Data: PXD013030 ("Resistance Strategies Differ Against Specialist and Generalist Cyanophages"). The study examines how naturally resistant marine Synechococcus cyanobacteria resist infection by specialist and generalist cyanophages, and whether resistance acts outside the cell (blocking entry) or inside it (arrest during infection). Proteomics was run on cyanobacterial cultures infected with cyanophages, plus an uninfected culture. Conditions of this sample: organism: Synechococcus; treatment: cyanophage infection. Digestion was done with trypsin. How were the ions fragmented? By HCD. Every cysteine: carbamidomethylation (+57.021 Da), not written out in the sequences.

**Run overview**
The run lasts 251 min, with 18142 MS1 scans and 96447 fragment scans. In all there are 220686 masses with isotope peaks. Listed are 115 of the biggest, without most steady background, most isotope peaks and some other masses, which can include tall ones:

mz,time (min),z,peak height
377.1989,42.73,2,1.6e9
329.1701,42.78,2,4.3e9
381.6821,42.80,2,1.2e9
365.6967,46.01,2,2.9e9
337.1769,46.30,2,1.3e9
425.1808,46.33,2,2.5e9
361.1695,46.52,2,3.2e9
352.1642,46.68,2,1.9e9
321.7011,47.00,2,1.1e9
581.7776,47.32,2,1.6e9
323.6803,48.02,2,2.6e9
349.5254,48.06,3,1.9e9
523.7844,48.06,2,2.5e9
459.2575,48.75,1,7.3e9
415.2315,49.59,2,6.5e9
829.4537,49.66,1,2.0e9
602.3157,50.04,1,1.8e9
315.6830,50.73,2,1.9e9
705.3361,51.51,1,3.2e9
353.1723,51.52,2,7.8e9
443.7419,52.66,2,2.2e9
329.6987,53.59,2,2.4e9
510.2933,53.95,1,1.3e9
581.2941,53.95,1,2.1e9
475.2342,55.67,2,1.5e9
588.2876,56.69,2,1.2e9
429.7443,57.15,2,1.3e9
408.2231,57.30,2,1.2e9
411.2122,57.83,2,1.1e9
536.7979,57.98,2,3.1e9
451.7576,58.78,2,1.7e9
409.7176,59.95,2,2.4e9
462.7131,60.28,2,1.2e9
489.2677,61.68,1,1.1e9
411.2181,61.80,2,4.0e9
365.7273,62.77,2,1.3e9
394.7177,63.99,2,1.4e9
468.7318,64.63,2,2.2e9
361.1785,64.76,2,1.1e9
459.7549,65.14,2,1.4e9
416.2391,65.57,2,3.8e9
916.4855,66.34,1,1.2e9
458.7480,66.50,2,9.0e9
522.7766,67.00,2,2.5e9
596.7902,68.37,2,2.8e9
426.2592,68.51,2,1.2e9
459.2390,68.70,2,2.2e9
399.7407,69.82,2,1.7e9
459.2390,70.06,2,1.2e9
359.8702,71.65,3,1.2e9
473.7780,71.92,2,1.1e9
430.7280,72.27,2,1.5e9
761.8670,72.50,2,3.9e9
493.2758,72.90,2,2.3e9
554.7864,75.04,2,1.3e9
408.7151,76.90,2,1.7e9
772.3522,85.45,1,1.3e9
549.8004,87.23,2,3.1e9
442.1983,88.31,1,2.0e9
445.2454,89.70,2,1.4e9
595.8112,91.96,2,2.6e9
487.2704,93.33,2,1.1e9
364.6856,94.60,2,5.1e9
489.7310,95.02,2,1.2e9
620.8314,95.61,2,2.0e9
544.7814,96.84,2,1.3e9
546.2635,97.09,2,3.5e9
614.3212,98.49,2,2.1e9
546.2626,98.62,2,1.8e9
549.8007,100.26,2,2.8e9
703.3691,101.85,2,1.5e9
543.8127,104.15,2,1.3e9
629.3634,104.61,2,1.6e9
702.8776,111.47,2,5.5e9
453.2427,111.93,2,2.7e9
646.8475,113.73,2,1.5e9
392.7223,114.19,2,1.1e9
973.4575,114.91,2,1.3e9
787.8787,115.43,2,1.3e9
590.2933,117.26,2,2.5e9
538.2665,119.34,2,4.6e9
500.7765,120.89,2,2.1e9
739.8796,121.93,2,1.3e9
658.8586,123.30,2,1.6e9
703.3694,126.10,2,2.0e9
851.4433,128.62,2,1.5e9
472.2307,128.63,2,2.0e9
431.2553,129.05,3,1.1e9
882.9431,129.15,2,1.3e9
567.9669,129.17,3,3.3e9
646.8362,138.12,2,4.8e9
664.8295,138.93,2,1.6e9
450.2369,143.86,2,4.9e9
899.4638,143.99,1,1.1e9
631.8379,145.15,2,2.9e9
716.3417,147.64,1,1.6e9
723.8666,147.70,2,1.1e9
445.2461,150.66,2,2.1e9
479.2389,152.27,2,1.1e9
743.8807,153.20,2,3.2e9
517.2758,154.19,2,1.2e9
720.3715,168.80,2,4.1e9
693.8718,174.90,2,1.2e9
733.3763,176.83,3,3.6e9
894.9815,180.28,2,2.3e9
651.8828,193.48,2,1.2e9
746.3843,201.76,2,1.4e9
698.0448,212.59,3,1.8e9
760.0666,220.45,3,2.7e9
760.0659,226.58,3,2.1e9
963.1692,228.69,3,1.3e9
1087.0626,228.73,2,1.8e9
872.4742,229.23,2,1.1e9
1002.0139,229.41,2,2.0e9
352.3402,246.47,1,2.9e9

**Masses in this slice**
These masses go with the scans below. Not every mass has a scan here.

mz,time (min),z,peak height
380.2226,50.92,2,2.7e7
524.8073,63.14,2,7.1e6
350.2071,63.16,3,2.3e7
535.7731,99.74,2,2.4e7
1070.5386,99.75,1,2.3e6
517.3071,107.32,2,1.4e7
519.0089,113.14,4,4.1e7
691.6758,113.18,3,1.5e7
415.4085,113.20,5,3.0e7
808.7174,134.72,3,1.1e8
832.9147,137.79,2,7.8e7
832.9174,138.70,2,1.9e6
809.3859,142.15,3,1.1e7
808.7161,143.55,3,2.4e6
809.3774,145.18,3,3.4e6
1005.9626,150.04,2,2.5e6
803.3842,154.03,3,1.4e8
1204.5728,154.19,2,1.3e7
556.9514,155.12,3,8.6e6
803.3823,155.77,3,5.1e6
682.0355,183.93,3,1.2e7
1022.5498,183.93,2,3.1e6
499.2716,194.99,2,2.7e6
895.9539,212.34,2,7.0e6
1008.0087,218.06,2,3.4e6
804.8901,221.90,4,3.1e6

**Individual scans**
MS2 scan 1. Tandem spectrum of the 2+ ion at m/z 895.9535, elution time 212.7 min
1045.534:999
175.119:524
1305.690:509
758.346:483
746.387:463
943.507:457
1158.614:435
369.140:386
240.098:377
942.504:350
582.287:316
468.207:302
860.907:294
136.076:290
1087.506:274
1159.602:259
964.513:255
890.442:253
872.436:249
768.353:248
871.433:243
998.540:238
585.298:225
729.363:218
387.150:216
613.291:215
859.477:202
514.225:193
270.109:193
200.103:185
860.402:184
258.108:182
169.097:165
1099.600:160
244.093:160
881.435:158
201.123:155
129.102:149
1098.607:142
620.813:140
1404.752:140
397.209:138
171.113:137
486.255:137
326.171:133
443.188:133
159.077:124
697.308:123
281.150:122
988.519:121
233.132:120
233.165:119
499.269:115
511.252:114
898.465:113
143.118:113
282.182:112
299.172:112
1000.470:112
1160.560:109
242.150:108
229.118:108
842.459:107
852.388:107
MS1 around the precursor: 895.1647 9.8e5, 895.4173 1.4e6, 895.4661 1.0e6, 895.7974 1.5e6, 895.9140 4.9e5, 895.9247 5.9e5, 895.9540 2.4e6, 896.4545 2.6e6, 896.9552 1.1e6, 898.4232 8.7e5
Possible peptides:
  EQEVFIGELPLMTER: very strong, 99%
Ions assigned:
175.12,y1
746.39,y6
859.48,y7
988.52,y8
1158.61,y10
1305.69,y11
1404.75,y12
258.11,b2
387.15,b3
1045.53,b9
729.36,y6-NH3
842.46,y7-NH3
486.26,y8-NH3++
240.10,b2-H2O
369.14,b3-H2O
468.21,b4-H2O
397.21,internal GELP

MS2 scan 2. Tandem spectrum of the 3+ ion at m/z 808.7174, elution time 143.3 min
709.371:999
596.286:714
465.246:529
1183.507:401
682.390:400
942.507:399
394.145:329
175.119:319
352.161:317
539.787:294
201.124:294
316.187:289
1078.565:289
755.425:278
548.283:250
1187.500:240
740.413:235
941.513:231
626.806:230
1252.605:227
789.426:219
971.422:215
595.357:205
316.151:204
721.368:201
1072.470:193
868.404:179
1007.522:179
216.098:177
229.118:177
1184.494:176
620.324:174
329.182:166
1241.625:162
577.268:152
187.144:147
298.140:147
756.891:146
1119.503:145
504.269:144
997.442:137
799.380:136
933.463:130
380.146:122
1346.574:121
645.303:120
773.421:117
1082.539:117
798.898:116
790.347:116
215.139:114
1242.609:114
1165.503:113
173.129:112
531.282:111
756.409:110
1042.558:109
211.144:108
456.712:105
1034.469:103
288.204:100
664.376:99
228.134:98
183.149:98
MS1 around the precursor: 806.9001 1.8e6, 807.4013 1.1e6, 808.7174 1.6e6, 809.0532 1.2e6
Possible peptides:
  RPD[Methyl]VISPGGNAYGEEM[Oxidation]TATCLR: weak, 60%
  R[Methyl]PDVISPGGNAYGEEM[Oxidation]TATCLR: very weak, 30%
Ions assigned (first sequence):
175.12,y1
288.20,y2
620.32,y5
721.37,y6
868.40,y7
997.44,y8
1183.51,y10
1346.57,y11
595.36,b5
682.39,b6
1007.52,b10
504.27,b10++
1078.57,b11
539.79,b11++
1241.63,b12
1165.50,y10-H2O
465.25,b4-NH3
664.38,b6-H2O

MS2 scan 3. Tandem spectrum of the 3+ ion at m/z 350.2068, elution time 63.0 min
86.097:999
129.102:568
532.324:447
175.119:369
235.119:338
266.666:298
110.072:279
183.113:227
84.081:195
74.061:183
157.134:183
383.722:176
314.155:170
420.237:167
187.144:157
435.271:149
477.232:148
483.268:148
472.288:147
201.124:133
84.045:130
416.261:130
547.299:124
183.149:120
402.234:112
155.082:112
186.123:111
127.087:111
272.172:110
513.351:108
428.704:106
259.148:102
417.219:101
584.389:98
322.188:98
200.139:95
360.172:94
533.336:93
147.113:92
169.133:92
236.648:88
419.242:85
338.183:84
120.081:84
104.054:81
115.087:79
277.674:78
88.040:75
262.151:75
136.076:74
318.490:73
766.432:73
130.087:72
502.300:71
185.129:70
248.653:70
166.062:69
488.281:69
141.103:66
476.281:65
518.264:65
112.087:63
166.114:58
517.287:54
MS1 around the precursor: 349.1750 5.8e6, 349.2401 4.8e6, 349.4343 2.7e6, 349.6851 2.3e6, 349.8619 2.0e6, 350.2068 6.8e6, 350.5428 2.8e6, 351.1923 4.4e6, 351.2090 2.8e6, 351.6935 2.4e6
Possible peptides:
  PGKPHPLFR: very strong, 99%
Ions assigned:
175.12,y1
322.19,y2
435.27,y3
532.32,y4
266.67,y4++
766.43,y6
383.72,y6++
476.28,y8++
155.08,b2
517.29,b5
259.15,b5++
127.09,a2
420.24,internal GKPH
84.08,Imm-K-NH3
86.10,Imm-L/I
110.07,Imm-H
112.09,Imm-R-NH3
120.08,Imm-F

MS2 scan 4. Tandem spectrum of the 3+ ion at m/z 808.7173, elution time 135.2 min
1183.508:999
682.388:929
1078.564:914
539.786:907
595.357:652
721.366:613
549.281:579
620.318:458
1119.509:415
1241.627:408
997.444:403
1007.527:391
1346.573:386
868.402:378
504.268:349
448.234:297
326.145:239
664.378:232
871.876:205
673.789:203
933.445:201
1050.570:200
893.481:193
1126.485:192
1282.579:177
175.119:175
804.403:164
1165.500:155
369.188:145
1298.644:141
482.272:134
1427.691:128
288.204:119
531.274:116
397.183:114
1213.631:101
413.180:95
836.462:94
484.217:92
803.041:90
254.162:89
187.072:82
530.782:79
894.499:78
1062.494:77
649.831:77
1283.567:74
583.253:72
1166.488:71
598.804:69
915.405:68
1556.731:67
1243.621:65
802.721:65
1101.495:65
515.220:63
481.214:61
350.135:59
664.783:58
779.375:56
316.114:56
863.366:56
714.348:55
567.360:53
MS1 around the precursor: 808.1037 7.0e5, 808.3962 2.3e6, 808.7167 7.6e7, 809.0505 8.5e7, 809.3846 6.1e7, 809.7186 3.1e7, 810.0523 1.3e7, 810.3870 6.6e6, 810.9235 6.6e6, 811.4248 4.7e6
Possible peptides: no reliable match

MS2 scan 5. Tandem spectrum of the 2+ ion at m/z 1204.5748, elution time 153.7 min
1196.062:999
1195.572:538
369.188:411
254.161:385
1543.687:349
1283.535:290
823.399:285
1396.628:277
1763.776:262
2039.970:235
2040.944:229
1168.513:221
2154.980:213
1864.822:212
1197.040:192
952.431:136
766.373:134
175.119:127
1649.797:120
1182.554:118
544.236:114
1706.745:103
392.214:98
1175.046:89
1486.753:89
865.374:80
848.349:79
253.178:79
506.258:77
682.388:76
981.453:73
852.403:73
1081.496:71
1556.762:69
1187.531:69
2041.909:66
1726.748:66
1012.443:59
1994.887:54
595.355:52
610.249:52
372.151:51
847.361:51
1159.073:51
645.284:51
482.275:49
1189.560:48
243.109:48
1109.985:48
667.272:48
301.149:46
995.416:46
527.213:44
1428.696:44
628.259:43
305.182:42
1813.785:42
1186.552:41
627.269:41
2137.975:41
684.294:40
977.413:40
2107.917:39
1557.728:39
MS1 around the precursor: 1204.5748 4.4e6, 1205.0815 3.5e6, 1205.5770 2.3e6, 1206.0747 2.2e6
Possible peptides: no confident match

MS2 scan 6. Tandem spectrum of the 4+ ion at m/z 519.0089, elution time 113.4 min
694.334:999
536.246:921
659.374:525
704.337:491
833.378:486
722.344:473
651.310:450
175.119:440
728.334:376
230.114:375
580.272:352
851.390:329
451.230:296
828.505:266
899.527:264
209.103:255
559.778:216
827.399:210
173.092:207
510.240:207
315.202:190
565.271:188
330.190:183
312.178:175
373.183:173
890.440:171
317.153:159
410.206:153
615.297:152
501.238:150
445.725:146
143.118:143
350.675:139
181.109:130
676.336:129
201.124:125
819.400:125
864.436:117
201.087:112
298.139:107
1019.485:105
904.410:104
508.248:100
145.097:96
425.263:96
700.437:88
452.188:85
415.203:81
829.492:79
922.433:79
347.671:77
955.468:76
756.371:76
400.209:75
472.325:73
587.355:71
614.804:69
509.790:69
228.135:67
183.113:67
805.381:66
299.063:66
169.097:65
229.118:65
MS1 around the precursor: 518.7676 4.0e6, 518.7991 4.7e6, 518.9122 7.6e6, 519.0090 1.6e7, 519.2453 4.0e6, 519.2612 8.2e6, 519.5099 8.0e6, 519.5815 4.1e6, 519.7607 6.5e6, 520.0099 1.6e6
Possible peptides:
  AGADHIYVQVEACPHLHR: very strong, 99%
Ions assigned:
175.12,y1
312.18,y2
425.26,y3
659.37,y5
330.19,y5++
819.40,y6
410.21,y6++
890.44,y7
445.73,y7++
1019.49,y8
510.24,y8++
559.78,y9++
452.19,b5
565.27,b6
728.33,b7
827.40,b8
955.47,b9
501.24,y8-H2O++
614.80,y10-H2O++
615.30,y10-NH3++

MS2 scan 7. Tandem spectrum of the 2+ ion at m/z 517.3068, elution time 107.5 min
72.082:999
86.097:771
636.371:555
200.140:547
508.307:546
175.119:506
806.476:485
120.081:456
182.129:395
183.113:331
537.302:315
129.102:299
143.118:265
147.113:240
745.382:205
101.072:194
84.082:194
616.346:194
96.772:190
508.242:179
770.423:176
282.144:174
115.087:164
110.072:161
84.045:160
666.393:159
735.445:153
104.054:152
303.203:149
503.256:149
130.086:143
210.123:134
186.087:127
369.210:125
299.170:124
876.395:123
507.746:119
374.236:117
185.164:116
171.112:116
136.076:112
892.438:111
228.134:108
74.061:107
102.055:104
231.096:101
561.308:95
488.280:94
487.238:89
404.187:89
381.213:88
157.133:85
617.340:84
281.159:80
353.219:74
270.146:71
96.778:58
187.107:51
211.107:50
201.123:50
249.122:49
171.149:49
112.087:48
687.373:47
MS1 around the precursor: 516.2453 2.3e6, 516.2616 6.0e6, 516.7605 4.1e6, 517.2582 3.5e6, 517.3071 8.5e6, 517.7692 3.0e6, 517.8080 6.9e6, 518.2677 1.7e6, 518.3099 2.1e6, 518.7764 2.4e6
Possible peptides:
  QVAVVYAGVK: very strong, 99%
Ions assigned:
147.11,y1
303.20,y3
374.24,y4
537.30,y5
636.37,y6
735.45,y7
806.48,y8
228.13,b2
299.17,b3
129.10,y1-H2O
130.09,y1-NH3
210.12,b2-H2O
211.11,b2-NH3
281.16,b3-H2O
282.14,b3-NH3
381.21,b4-NH3
770.42,b8-H2O
101.07,a1
200.14,a2
143.12,internal VA-CO
171.11,internal VA
72.08,Imm-V
84.05,Imm-Q-NH3
84.08,Imm-K-NH3
136.08,Imm-Y

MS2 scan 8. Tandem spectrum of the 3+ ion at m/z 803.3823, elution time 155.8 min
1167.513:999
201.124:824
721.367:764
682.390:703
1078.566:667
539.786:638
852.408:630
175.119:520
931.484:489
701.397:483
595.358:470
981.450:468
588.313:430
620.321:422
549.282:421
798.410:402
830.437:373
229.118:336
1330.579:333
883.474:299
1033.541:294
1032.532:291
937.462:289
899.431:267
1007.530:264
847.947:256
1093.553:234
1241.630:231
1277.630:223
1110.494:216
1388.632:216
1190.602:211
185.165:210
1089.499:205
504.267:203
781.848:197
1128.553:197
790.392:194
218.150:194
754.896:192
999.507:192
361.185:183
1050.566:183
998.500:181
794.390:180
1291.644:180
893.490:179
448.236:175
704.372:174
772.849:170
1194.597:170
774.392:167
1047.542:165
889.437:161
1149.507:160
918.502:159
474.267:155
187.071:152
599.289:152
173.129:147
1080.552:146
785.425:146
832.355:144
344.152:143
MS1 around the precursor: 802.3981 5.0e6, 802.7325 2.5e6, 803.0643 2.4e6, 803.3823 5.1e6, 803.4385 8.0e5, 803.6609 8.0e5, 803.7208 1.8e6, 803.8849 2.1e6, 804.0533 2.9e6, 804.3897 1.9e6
Possible peptides:
  RPD[Methyl]VISPGGNAYGEEMTATCLR: weak, 60%
  R[Methyl]PDVISPGGNAYGEEMTATCLR: very weak, 30%
Ions assigned (first sequence):
175.12,y1
448.24,y3
549.28,y4
620.32,y5
721.37,y6
361.19,y6++
852.41,y7
981.45,y8
1110.49,y9
1167.51,y10
1330.58,y11
595.36,b5
682.39,b6
893.49,b9
1007.53,b10
504.27,b10++
1078.57,b11
539.79,b11++
1241.63,b12
1149.51,y10-H2O
1050.57,a11
173.13,internal IS-CO
187.07,internal GE
201.12,internal IS
229.12,internal D[Methyl]V

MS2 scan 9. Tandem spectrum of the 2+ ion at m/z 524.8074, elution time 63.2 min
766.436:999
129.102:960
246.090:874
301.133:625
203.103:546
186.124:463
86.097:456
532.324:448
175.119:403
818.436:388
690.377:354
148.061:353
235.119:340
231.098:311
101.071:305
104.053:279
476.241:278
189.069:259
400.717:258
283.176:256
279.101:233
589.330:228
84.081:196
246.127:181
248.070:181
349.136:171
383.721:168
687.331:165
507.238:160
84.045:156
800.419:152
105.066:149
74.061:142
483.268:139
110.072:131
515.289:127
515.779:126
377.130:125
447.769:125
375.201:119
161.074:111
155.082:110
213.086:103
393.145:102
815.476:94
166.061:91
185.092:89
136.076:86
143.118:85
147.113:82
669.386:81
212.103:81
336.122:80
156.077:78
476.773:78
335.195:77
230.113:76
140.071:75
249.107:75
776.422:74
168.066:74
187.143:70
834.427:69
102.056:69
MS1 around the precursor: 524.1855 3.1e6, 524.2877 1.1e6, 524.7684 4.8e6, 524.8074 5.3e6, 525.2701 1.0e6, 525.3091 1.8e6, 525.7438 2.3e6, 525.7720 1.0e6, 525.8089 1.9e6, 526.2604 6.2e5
Same neutral mass as scan 3, in a different charge state and at about the same time. Shared peaks include that scan's b2, y1, y4, y6 and y6++.
Possible peptides:
  PGKPHPLFR: very strong, 98%
Ions assigned:
175.12,y1
532.32,y4
669.39,y5
335.20,y5++
766.44,y6
383.72,y6++
447.77,y7++
155.08,b2
283.18,b3
84.08,Imm-K-NH3
86.10,Imm-L/I
110.07,Imm-H

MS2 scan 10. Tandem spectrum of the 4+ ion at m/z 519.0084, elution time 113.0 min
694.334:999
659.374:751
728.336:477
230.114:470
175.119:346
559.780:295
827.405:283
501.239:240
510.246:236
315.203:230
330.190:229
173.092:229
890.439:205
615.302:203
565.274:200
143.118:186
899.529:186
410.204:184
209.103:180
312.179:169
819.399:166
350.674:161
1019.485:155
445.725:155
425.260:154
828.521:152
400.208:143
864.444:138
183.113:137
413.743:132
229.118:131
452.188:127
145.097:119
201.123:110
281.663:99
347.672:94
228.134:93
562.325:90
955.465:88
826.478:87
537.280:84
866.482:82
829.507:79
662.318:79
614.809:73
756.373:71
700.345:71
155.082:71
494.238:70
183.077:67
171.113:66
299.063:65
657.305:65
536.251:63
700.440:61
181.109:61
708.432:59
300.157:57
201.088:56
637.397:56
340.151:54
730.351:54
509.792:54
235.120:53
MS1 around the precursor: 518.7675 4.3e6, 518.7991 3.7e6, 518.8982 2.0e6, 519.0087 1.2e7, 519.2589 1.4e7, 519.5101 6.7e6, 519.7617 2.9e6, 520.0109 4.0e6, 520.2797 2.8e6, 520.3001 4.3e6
The same precursor as scan 6 and at about the same time. Recurring here: scan 6's y5++, y6, y6++, y7, y7++, y8, y8++ and y9++.
Possible peptides:
  AGADHIYVQVEACPHLHR: very strong, 99%
Ions assigned:
175.12,y1
312.18,y2
425.26,y3
562.33,y4
281.66,y4++
659.37,y5
330.19,y5++
819.40,y6
410.20,y6++
890.44,y7
445.73,y7++
1019.49,y8
510.25,y8++
559.78,y9++
452.19,b5
565.27,b6
728.34,b7
827.41,b8
955.47,b9
501.24,y8-H2O++
614.81,y10-H2O++
615.30,y10-NH3++
537.28,a6
700.35,a7
173.09,internal EA-CO
183.08,internal EA-H2O
201.09,internal EA
201.12,internal VE-CO
228.13,internal VQ
229.12,internal VE
235.12,internal PH
300.16,internal VEA

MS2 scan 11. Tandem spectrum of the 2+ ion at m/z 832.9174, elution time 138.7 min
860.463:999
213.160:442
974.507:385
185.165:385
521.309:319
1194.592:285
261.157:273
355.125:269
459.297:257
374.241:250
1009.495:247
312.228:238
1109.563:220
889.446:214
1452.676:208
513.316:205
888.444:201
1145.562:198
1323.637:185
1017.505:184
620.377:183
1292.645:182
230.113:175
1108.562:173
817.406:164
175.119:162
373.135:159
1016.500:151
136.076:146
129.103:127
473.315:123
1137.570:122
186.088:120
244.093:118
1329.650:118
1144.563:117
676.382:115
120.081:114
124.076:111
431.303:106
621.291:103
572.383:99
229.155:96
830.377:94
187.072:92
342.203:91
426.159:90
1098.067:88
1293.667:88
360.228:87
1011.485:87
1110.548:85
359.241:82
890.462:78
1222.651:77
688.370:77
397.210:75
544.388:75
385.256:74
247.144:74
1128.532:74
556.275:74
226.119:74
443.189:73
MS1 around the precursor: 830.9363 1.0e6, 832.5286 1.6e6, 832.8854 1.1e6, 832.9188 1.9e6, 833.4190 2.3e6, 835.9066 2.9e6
Possible peptides:
  LVEEGYNPSYGARPL: very strong, 99%
Ions assigned:
229.16,y2
385.26,y3
513.32,y5
676.38,y6
860.46,y8
974.51,y9
1137.57,y10
1194.59,y11
1323.64,y12
1452.68,y13
213.16,b2
342.20,b3
185.17,a2
136.08,Imm-Y

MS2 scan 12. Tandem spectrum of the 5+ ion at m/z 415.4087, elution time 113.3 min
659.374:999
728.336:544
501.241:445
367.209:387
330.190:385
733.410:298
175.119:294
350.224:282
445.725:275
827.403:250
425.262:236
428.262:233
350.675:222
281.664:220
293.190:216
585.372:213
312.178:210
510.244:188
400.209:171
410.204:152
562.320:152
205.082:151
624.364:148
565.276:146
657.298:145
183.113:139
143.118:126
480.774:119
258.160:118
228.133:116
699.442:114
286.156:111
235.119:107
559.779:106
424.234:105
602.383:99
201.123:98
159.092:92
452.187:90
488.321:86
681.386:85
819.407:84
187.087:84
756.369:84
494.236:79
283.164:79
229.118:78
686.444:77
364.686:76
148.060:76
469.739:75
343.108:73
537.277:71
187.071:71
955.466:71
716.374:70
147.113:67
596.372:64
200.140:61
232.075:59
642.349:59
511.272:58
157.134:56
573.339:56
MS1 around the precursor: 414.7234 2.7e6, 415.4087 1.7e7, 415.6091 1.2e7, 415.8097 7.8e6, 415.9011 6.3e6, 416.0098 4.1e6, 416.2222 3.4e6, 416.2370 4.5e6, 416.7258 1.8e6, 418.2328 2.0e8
The same neutral mass as scan 6, at another charge and at about the same time. The peaks in common include that scan's y3, y5, y5++, y6, y6++, y7++, y8++ and y9++.
Possible peptides:
  AGADHIYVQVEACPHLHR: very strong, 99%
Ions assigned:
175.12,y1
312.18,y2
425.26,y3
562.32,y4
281.66,y4++
659.37,y5
330.19,y5++
819.41,y6
410.20,y6++
445.73,y7++
510.24,y8++
559.78,y9++
452.19,b5
565.28,b6
728.34,b7
827.40,b8
955.47,b9
642.35,y5-NH3
501.24,y8-H2O++
537.28,a6
187.07,internal AD
200.14,internal VQ-CO
201.12,internal VE-CO
228.13,internal VQ
229.12,internal VE
232.08,internal AC
235.12,internal PH

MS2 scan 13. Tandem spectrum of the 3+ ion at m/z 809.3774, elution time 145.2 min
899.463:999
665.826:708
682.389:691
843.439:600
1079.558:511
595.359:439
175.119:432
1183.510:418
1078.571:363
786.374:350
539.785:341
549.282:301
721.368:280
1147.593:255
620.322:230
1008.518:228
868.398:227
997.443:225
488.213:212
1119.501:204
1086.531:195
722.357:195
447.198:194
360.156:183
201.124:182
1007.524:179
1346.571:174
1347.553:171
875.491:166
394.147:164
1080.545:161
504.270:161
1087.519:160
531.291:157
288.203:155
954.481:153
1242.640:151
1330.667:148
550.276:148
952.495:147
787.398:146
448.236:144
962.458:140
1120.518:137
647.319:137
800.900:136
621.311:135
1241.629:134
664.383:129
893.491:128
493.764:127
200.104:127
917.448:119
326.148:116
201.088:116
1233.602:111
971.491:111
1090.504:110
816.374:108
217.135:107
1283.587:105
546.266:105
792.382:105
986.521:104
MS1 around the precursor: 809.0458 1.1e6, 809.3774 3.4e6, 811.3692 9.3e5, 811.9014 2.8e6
Possible peptides:
  RPDVISP[Oxidation]GGNAYGEEM[Oxidation]TATCLR: very weak, 30%
Ions assigned:
175.12,y1
288.20,y2
448.24,y3
549.28,y4
620.32,y5
721.37,y6
868.40,y7
997.44,y8
1183.51,y10
1346.57,y11
1080.55,b11
1283.59,b13-NH3

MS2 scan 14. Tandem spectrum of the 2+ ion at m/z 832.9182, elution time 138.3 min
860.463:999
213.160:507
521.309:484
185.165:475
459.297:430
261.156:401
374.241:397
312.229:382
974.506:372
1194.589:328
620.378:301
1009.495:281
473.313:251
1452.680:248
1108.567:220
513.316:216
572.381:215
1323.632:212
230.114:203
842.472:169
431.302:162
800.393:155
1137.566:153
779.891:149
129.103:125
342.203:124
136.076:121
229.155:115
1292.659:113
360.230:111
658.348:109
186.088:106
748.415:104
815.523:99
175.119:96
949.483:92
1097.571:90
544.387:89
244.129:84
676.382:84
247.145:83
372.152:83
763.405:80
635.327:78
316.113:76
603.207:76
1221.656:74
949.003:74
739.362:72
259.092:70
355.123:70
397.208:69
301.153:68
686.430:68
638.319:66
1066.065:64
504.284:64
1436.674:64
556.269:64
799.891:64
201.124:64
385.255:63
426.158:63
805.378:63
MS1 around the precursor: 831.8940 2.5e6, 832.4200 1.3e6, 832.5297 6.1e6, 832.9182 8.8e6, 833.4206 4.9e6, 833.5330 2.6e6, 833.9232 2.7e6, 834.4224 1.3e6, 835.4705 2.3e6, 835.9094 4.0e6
Same precursor as scan 11 and at about the same time. Recurring here: scan 11's y5, y6, y8, y9, y10, y11, y12 and y13.
Possible peptides:
  LVEEGYNPSYGARPL: very strong, 99%
Ions assigned:
229.16,y2
385.26,y3
513.32,y5
676.38,y6
763.41,y7
860.46,y8
974.51,y9
1137.57,y10
1194.59,y11
1323.63,y12
1452.68,y13
213.16,b2
342.20,b3
805.38,b7
1436.67,b13
185.17,a2
316.11,internal EEG
136.08,Imm-Y

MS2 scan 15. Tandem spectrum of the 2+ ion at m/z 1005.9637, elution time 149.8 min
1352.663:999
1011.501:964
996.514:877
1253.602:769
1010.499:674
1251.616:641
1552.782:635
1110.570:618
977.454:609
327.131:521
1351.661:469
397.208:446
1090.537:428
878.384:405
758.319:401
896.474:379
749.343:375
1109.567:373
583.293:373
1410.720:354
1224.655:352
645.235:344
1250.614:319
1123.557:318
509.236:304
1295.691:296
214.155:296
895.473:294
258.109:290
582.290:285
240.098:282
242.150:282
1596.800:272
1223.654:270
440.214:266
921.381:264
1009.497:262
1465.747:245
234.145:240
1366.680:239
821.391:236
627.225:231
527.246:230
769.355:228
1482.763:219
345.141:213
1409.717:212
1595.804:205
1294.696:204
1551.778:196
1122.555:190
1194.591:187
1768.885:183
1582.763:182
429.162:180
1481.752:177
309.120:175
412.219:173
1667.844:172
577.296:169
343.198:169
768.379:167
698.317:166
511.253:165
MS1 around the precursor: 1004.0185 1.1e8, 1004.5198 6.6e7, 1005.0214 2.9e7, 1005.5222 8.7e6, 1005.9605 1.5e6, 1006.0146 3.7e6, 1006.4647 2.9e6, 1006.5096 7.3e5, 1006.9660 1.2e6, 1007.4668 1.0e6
Possible peptides:
  DPSESEIYIVEGDSAGGSAK: strong, 90%
Ions assigned:
577.30,y7
749.34,y9
878.38,y10
977.45,y11
1090.54,y12
1253.60,y13
1366.68,y14
1582.76,y16
429.16,b4
645.24,b6
758.32,b7
921.38,b8
627.23,b6-H2O

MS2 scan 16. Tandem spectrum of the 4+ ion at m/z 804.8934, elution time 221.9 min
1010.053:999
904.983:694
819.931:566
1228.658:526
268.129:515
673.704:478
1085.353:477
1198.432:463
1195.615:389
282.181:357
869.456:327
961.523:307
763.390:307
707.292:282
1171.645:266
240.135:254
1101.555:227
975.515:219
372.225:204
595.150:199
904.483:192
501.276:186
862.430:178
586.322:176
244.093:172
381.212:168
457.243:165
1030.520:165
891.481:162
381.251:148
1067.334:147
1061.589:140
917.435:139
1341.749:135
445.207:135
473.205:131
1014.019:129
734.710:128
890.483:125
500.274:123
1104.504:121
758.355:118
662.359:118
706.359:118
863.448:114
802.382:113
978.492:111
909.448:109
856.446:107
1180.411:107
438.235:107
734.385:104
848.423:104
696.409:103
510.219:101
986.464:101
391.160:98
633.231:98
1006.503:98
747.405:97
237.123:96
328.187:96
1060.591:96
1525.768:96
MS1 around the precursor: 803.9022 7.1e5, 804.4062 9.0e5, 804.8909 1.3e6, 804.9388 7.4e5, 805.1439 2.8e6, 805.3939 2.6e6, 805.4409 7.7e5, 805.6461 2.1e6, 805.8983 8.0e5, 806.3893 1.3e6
Possible peptides:
  EPTYCM[Oxidation]GDDIPLAVLSDKPHLLYDYFK: strong, 90%
Ions assigned:
457.24,y3
848.42,y6
1195.62,y9
662.36,y10++
1525.77,y12
763.39,y12++
819.93,y13++
869.46,y14++
904.98,y15++
961.52,y16++
1010.05,y17++
673.70,y17+++
909.45,y23+++
1085.35,b9
1198.43,b10
473.21,b4-H2O
633.23,b5-H2O
1067.33,b9-H2O
282.18,internal PLA
381.25,internal PLAV

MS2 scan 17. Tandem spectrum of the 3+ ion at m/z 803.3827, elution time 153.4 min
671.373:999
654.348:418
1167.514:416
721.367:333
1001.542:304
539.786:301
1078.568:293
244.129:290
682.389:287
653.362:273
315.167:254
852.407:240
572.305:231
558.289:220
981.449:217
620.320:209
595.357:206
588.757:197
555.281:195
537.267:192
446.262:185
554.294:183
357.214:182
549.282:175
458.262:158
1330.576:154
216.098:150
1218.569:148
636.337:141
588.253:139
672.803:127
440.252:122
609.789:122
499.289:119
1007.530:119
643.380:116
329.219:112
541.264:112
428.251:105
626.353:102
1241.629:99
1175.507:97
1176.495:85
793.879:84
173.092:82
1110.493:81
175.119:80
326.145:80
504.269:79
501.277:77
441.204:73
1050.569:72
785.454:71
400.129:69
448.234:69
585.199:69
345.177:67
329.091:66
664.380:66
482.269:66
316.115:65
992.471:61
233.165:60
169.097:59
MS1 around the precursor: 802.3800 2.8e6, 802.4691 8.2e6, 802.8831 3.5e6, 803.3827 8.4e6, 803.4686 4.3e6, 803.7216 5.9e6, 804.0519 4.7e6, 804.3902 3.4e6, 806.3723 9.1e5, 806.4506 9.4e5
Possible peptides:
  RPD[Methyl]VISPGGNAYGEEMTATCLR: weak, 60%
  R[Methyl]PDVISPGGNAYGEEMTATCLR: very weak, 30%
Ions assigned (first sequence):
175.12,y1
448.23,y3
549.28,y4
620.32,y5
721.37,y6
852.41,y7
981.45,y8
1110.49,y9
1167.51,y10
1330.58,y11
482.27,b4
595.36,b5
682.39,b6
1007.53,b10
504.27,b10++
1078.57,b11
539.79,b11++
1241.63,b12
664.38,b6-H2O
1050.57,a11
316.12,internal GEE
326.15,internal PGGN

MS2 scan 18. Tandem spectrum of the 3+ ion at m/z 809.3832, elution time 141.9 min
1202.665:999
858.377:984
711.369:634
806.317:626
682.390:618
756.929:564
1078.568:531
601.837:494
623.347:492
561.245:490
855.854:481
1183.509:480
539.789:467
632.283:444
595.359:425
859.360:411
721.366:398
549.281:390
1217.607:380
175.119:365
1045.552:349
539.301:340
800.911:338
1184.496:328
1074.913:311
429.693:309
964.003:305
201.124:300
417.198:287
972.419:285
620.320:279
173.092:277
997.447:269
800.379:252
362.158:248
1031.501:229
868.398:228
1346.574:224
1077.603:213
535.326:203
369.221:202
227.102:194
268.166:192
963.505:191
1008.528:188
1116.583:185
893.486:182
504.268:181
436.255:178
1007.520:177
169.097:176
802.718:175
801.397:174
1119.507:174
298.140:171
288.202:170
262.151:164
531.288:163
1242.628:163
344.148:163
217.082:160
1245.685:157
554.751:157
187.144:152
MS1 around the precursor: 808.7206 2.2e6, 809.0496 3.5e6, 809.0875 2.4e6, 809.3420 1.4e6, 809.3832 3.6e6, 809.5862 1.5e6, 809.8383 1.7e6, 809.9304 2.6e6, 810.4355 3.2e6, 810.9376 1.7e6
Possible peptides:
  RPDVISP[Oxidation]GGNAYGEEM[Oxidation]TATCLR: very weak, 35%
Ions assigned:
175.12,y1
288.20,y2
549.28,y4
620.32,y5
721.37,y6
868.40,y7
997.45,y8
1183.51,y10
1346.57,y11
1119.51,y10-CH4SO

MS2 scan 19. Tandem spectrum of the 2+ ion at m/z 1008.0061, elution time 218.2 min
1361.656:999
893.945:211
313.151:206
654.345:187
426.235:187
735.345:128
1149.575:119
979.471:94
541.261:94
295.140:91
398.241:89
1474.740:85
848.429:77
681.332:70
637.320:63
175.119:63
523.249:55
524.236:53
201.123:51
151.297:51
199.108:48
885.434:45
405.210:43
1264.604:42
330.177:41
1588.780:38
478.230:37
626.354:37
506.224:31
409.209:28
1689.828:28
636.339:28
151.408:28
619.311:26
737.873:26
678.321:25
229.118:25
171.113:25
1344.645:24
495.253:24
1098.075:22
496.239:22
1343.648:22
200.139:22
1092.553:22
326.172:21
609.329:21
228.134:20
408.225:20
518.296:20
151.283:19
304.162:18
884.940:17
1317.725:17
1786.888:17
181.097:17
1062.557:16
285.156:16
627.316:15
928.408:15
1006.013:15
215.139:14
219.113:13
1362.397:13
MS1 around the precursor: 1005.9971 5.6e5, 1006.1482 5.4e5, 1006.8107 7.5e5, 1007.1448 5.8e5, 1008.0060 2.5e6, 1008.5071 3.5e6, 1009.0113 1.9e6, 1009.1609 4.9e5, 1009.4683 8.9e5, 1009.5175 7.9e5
Possible peptides:
  DLPTNLPEGLMLGCVTER: very strong, 98%
Ions assigned:
175.12,y1
304.16,y2
405.21,y3
1264.60,y11
1361.66,y12
681.33,y12++
1474.74,y13
737.87,y13++
1588.78,y14
1689.83,y15
1786.89,y16
893.95,y16++
229.12,b2
326.17,b3
541.26,b5
654.35,b6
1343.65,y12-H2O
884.94,y16-H2O++
885.43,y16-NH3++
409.21,b4-H2O
523.25,b5-H2O
524.24,b5-NH3
636.34,b6-H2O
637.32,b6-NH3
201.12,a2
626.35,a6
171.11,internal GL
181.10,internal PT-H2O
199.11,internal PT
200.14,internal NL-CO
228.13,internal NL
295.14,internal PTN-H2O
313.15,internal PTN
426.24,internal LPTN
1344.65,y12-H2O isotope

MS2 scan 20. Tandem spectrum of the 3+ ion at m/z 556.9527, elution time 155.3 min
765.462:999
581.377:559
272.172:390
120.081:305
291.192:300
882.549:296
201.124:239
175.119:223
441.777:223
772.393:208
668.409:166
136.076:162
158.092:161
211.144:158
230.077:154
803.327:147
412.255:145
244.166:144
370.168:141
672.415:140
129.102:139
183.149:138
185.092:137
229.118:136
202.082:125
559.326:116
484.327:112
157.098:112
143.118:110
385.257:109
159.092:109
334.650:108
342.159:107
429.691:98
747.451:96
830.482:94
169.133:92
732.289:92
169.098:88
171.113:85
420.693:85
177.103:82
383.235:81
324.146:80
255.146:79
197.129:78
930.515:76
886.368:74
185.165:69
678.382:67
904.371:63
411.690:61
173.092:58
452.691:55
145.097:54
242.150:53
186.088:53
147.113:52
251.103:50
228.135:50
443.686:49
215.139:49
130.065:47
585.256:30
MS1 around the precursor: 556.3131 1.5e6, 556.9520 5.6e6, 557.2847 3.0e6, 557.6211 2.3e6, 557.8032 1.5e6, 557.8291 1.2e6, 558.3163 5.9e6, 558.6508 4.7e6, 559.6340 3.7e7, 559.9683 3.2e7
Possible peptides:
  GFHWGM[Oxidation]ATPSPVLPR: very strong, 99%
Ions assigned:
175.12,y1
272.17,y2
385.26,y3
484.33,y4
581.38,y5
291.19,y5++
668.41,y6
765.46,y7
383.24,y7++
342.16,b3
585.26,b5
732.29,b6
803.33,b7
904.37,b8
452.69,b8++
158.09,y1-NH3
255.15,y2-NH3
747.45,y7-H2O
324.15,b3-H2O
886.37,b8-H2O
443.69,b8-H2O++
177.10,a2
145.10,internal AT-CO
157.10,internal PS-CO
169.13,internal PV-CO
173.09,internal AT
183.15,internal LP-CO
185.09,internal PS
197.13,internal PV
211.14,internal LP
120.08,Imm-F
159.09,Imm-W

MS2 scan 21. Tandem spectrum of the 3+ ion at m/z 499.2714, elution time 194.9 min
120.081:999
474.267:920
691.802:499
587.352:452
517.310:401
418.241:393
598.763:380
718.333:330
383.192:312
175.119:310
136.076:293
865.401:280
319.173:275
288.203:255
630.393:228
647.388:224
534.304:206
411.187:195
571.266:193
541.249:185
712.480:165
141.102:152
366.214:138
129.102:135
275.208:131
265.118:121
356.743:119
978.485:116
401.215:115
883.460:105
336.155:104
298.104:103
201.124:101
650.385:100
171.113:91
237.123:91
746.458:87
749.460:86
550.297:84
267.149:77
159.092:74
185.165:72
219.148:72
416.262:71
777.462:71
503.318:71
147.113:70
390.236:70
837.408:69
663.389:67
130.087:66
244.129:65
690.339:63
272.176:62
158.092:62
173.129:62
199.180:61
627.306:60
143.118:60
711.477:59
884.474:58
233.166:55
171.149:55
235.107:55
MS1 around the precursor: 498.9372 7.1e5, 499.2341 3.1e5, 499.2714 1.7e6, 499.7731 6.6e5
Possible peptides:
  RMPDAFFLVVGSR picked at isotope +1: very strong, 99%
Ions assigned:
175.12,y1
319.17,y3
418.24,y4
517.31,y5
630.39,y6
777.46,y7
571.27,b5
718.33,b6
865.40,b7
978.49,b8
158.09,y1-NH3
401.22,y4-NH3
690.34,a6
837.41,a7
244.13,internal VGS
120.08,Imm-F

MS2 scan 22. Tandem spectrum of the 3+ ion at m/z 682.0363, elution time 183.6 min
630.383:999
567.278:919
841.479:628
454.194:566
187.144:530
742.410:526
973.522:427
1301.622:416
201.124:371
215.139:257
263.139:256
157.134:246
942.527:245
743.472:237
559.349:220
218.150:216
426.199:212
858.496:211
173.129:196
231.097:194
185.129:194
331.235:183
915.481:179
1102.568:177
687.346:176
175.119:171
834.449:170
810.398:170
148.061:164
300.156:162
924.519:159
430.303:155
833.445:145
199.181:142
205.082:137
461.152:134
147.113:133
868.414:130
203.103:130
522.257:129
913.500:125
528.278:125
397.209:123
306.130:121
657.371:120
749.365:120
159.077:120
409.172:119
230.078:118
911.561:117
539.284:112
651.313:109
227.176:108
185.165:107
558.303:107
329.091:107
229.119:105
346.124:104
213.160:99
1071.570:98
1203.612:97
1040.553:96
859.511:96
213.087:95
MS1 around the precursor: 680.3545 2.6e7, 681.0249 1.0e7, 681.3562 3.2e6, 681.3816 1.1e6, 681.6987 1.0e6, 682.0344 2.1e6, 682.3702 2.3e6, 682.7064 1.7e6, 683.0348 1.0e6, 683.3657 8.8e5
Possible peptides:
  TLLREEVTEDDIAEVIAK: very strong, 99%
Ions assigned:
147.11,y1
218.15,y2
331.24,y3
430.30,y4
559.35,y5
630.38,y6
743.47,y7
858.50,y8
973.52,y9
1102.57,y10
1203.61,y11
915.48,y16++
215.14,b2
742.41,b6
841.48,b7
942.53,b8
1071.57,b9
1301.62,b11
651.31,b11++
201.12,y2-NH3
924.52,b8-H2O
187.14,a2
157.13,internal IA-CO
185.13,internal IA
185.17,internal VI-CO
199.18,internal LL-CO
203.10,internal TE-CO
213.09,internal TE-H2O
213.16,internal VI
227.18,internal LL
229.12,internal EV
231.10,internal TE
300.16,internal DIA
346.12,internal TED
461.15,internal TEDD
528.28,internal LREE

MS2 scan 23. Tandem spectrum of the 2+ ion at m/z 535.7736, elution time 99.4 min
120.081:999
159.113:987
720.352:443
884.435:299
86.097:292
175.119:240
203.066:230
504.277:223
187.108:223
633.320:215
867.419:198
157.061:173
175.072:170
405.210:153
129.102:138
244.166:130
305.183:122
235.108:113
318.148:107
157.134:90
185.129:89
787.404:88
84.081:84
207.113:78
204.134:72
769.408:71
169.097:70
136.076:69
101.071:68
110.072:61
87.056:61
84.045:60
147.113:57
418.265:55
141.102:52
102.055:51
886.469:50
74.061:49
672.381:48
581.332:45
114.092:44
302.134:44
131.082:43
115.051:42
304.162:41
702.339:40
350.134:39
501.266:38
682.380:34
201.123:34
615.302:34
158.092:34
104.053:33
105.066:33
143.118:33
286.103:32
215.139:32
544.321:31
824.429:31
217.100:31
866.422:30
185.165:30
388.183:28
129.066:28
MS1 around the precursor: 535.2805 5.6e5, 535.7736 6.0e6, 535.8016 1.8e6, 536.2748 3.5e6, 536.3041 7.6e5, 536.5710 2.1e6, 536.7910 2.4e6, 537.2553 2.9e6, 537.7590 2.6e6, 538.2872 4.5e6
Possible peptides:
  SVDSTYLTGK: very strong, 99%
Ions assigned:
147.11,y1
204.13,y2
305.18,y3
418.27,y4
581.33,y5
682.38,y6
769.41,y7
884.44,y8
187.11,b2
302.13,b3
867.42,b8
129.10,y1-H2O
866.42,y8-H2O
169.10,b2-H2O
159.11,a2
74.06,Imm-T
84.08,Imm-K-NH3
86.10,Imm-L/I
136.08,Imm-Y

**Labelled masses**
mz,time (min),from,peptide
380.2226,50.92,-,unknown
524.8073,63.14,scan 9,PGKPHPLFR
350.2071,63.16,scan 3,PGKPHPLFR
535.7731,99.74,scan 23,SVDSTYLTGK
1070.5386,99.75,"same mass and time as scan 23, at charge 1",SVDSTYLTGK
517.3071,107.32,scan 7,QVAVVYAGVK
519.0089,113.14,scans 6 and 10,AGADHIYVQVEACPHLHR
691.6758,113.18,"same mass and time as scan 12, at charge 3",AGADHIYVQVEACPHLHR
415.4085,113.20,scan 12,AGADHIYVQVEACPHLHR
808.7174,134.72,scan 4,unknown
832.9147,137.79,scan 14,LVEEGYNPSYGARPL
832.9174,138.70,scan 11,LVEEGYNPSYGARPL
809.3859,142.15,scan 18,RPDVISP[Oxidation]GGNAYGEEM[Oxidation]TATCLR (only a guess)
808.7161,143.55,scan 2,RPD[Methyl]VISPGGNAYGEEM[Oxidation]TATCLR (site uncertain)
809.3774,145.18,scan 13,RPDVISP[Oxidation]GGNAYGEEM[Oxidation]TATCLR (only a guess)
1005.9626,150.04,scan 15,DPSESEIYIVEGDSAGGSAK
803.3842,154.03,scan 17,RPD[Methyl]VISPGGNAYGEEMTATCLR (site uncertain)
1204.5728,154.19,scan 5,unknown
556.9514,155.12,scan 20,GFHWGM[Oxidation]ATPSPVLPR
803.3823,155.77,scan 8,RPD[Methyl]VISPGGNAYGEEMTATCLR (site uncertain)
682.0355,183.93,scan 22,TLLREEVTEDDIAEVIAK
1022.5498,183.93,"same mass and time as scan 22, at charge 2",TLLREEVTEDDIAEVIAK
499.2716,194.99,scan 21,RMPDAFFLVVGSR picked at isotope +1
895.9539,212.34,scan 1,EQEVFIGELPLMTER
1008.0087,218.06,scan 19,DLPTNLPEGLMLGCVTER
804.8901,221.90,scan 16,EPTYCM[Oxidation]GDDIPLAVLSDKPHLLYDYFK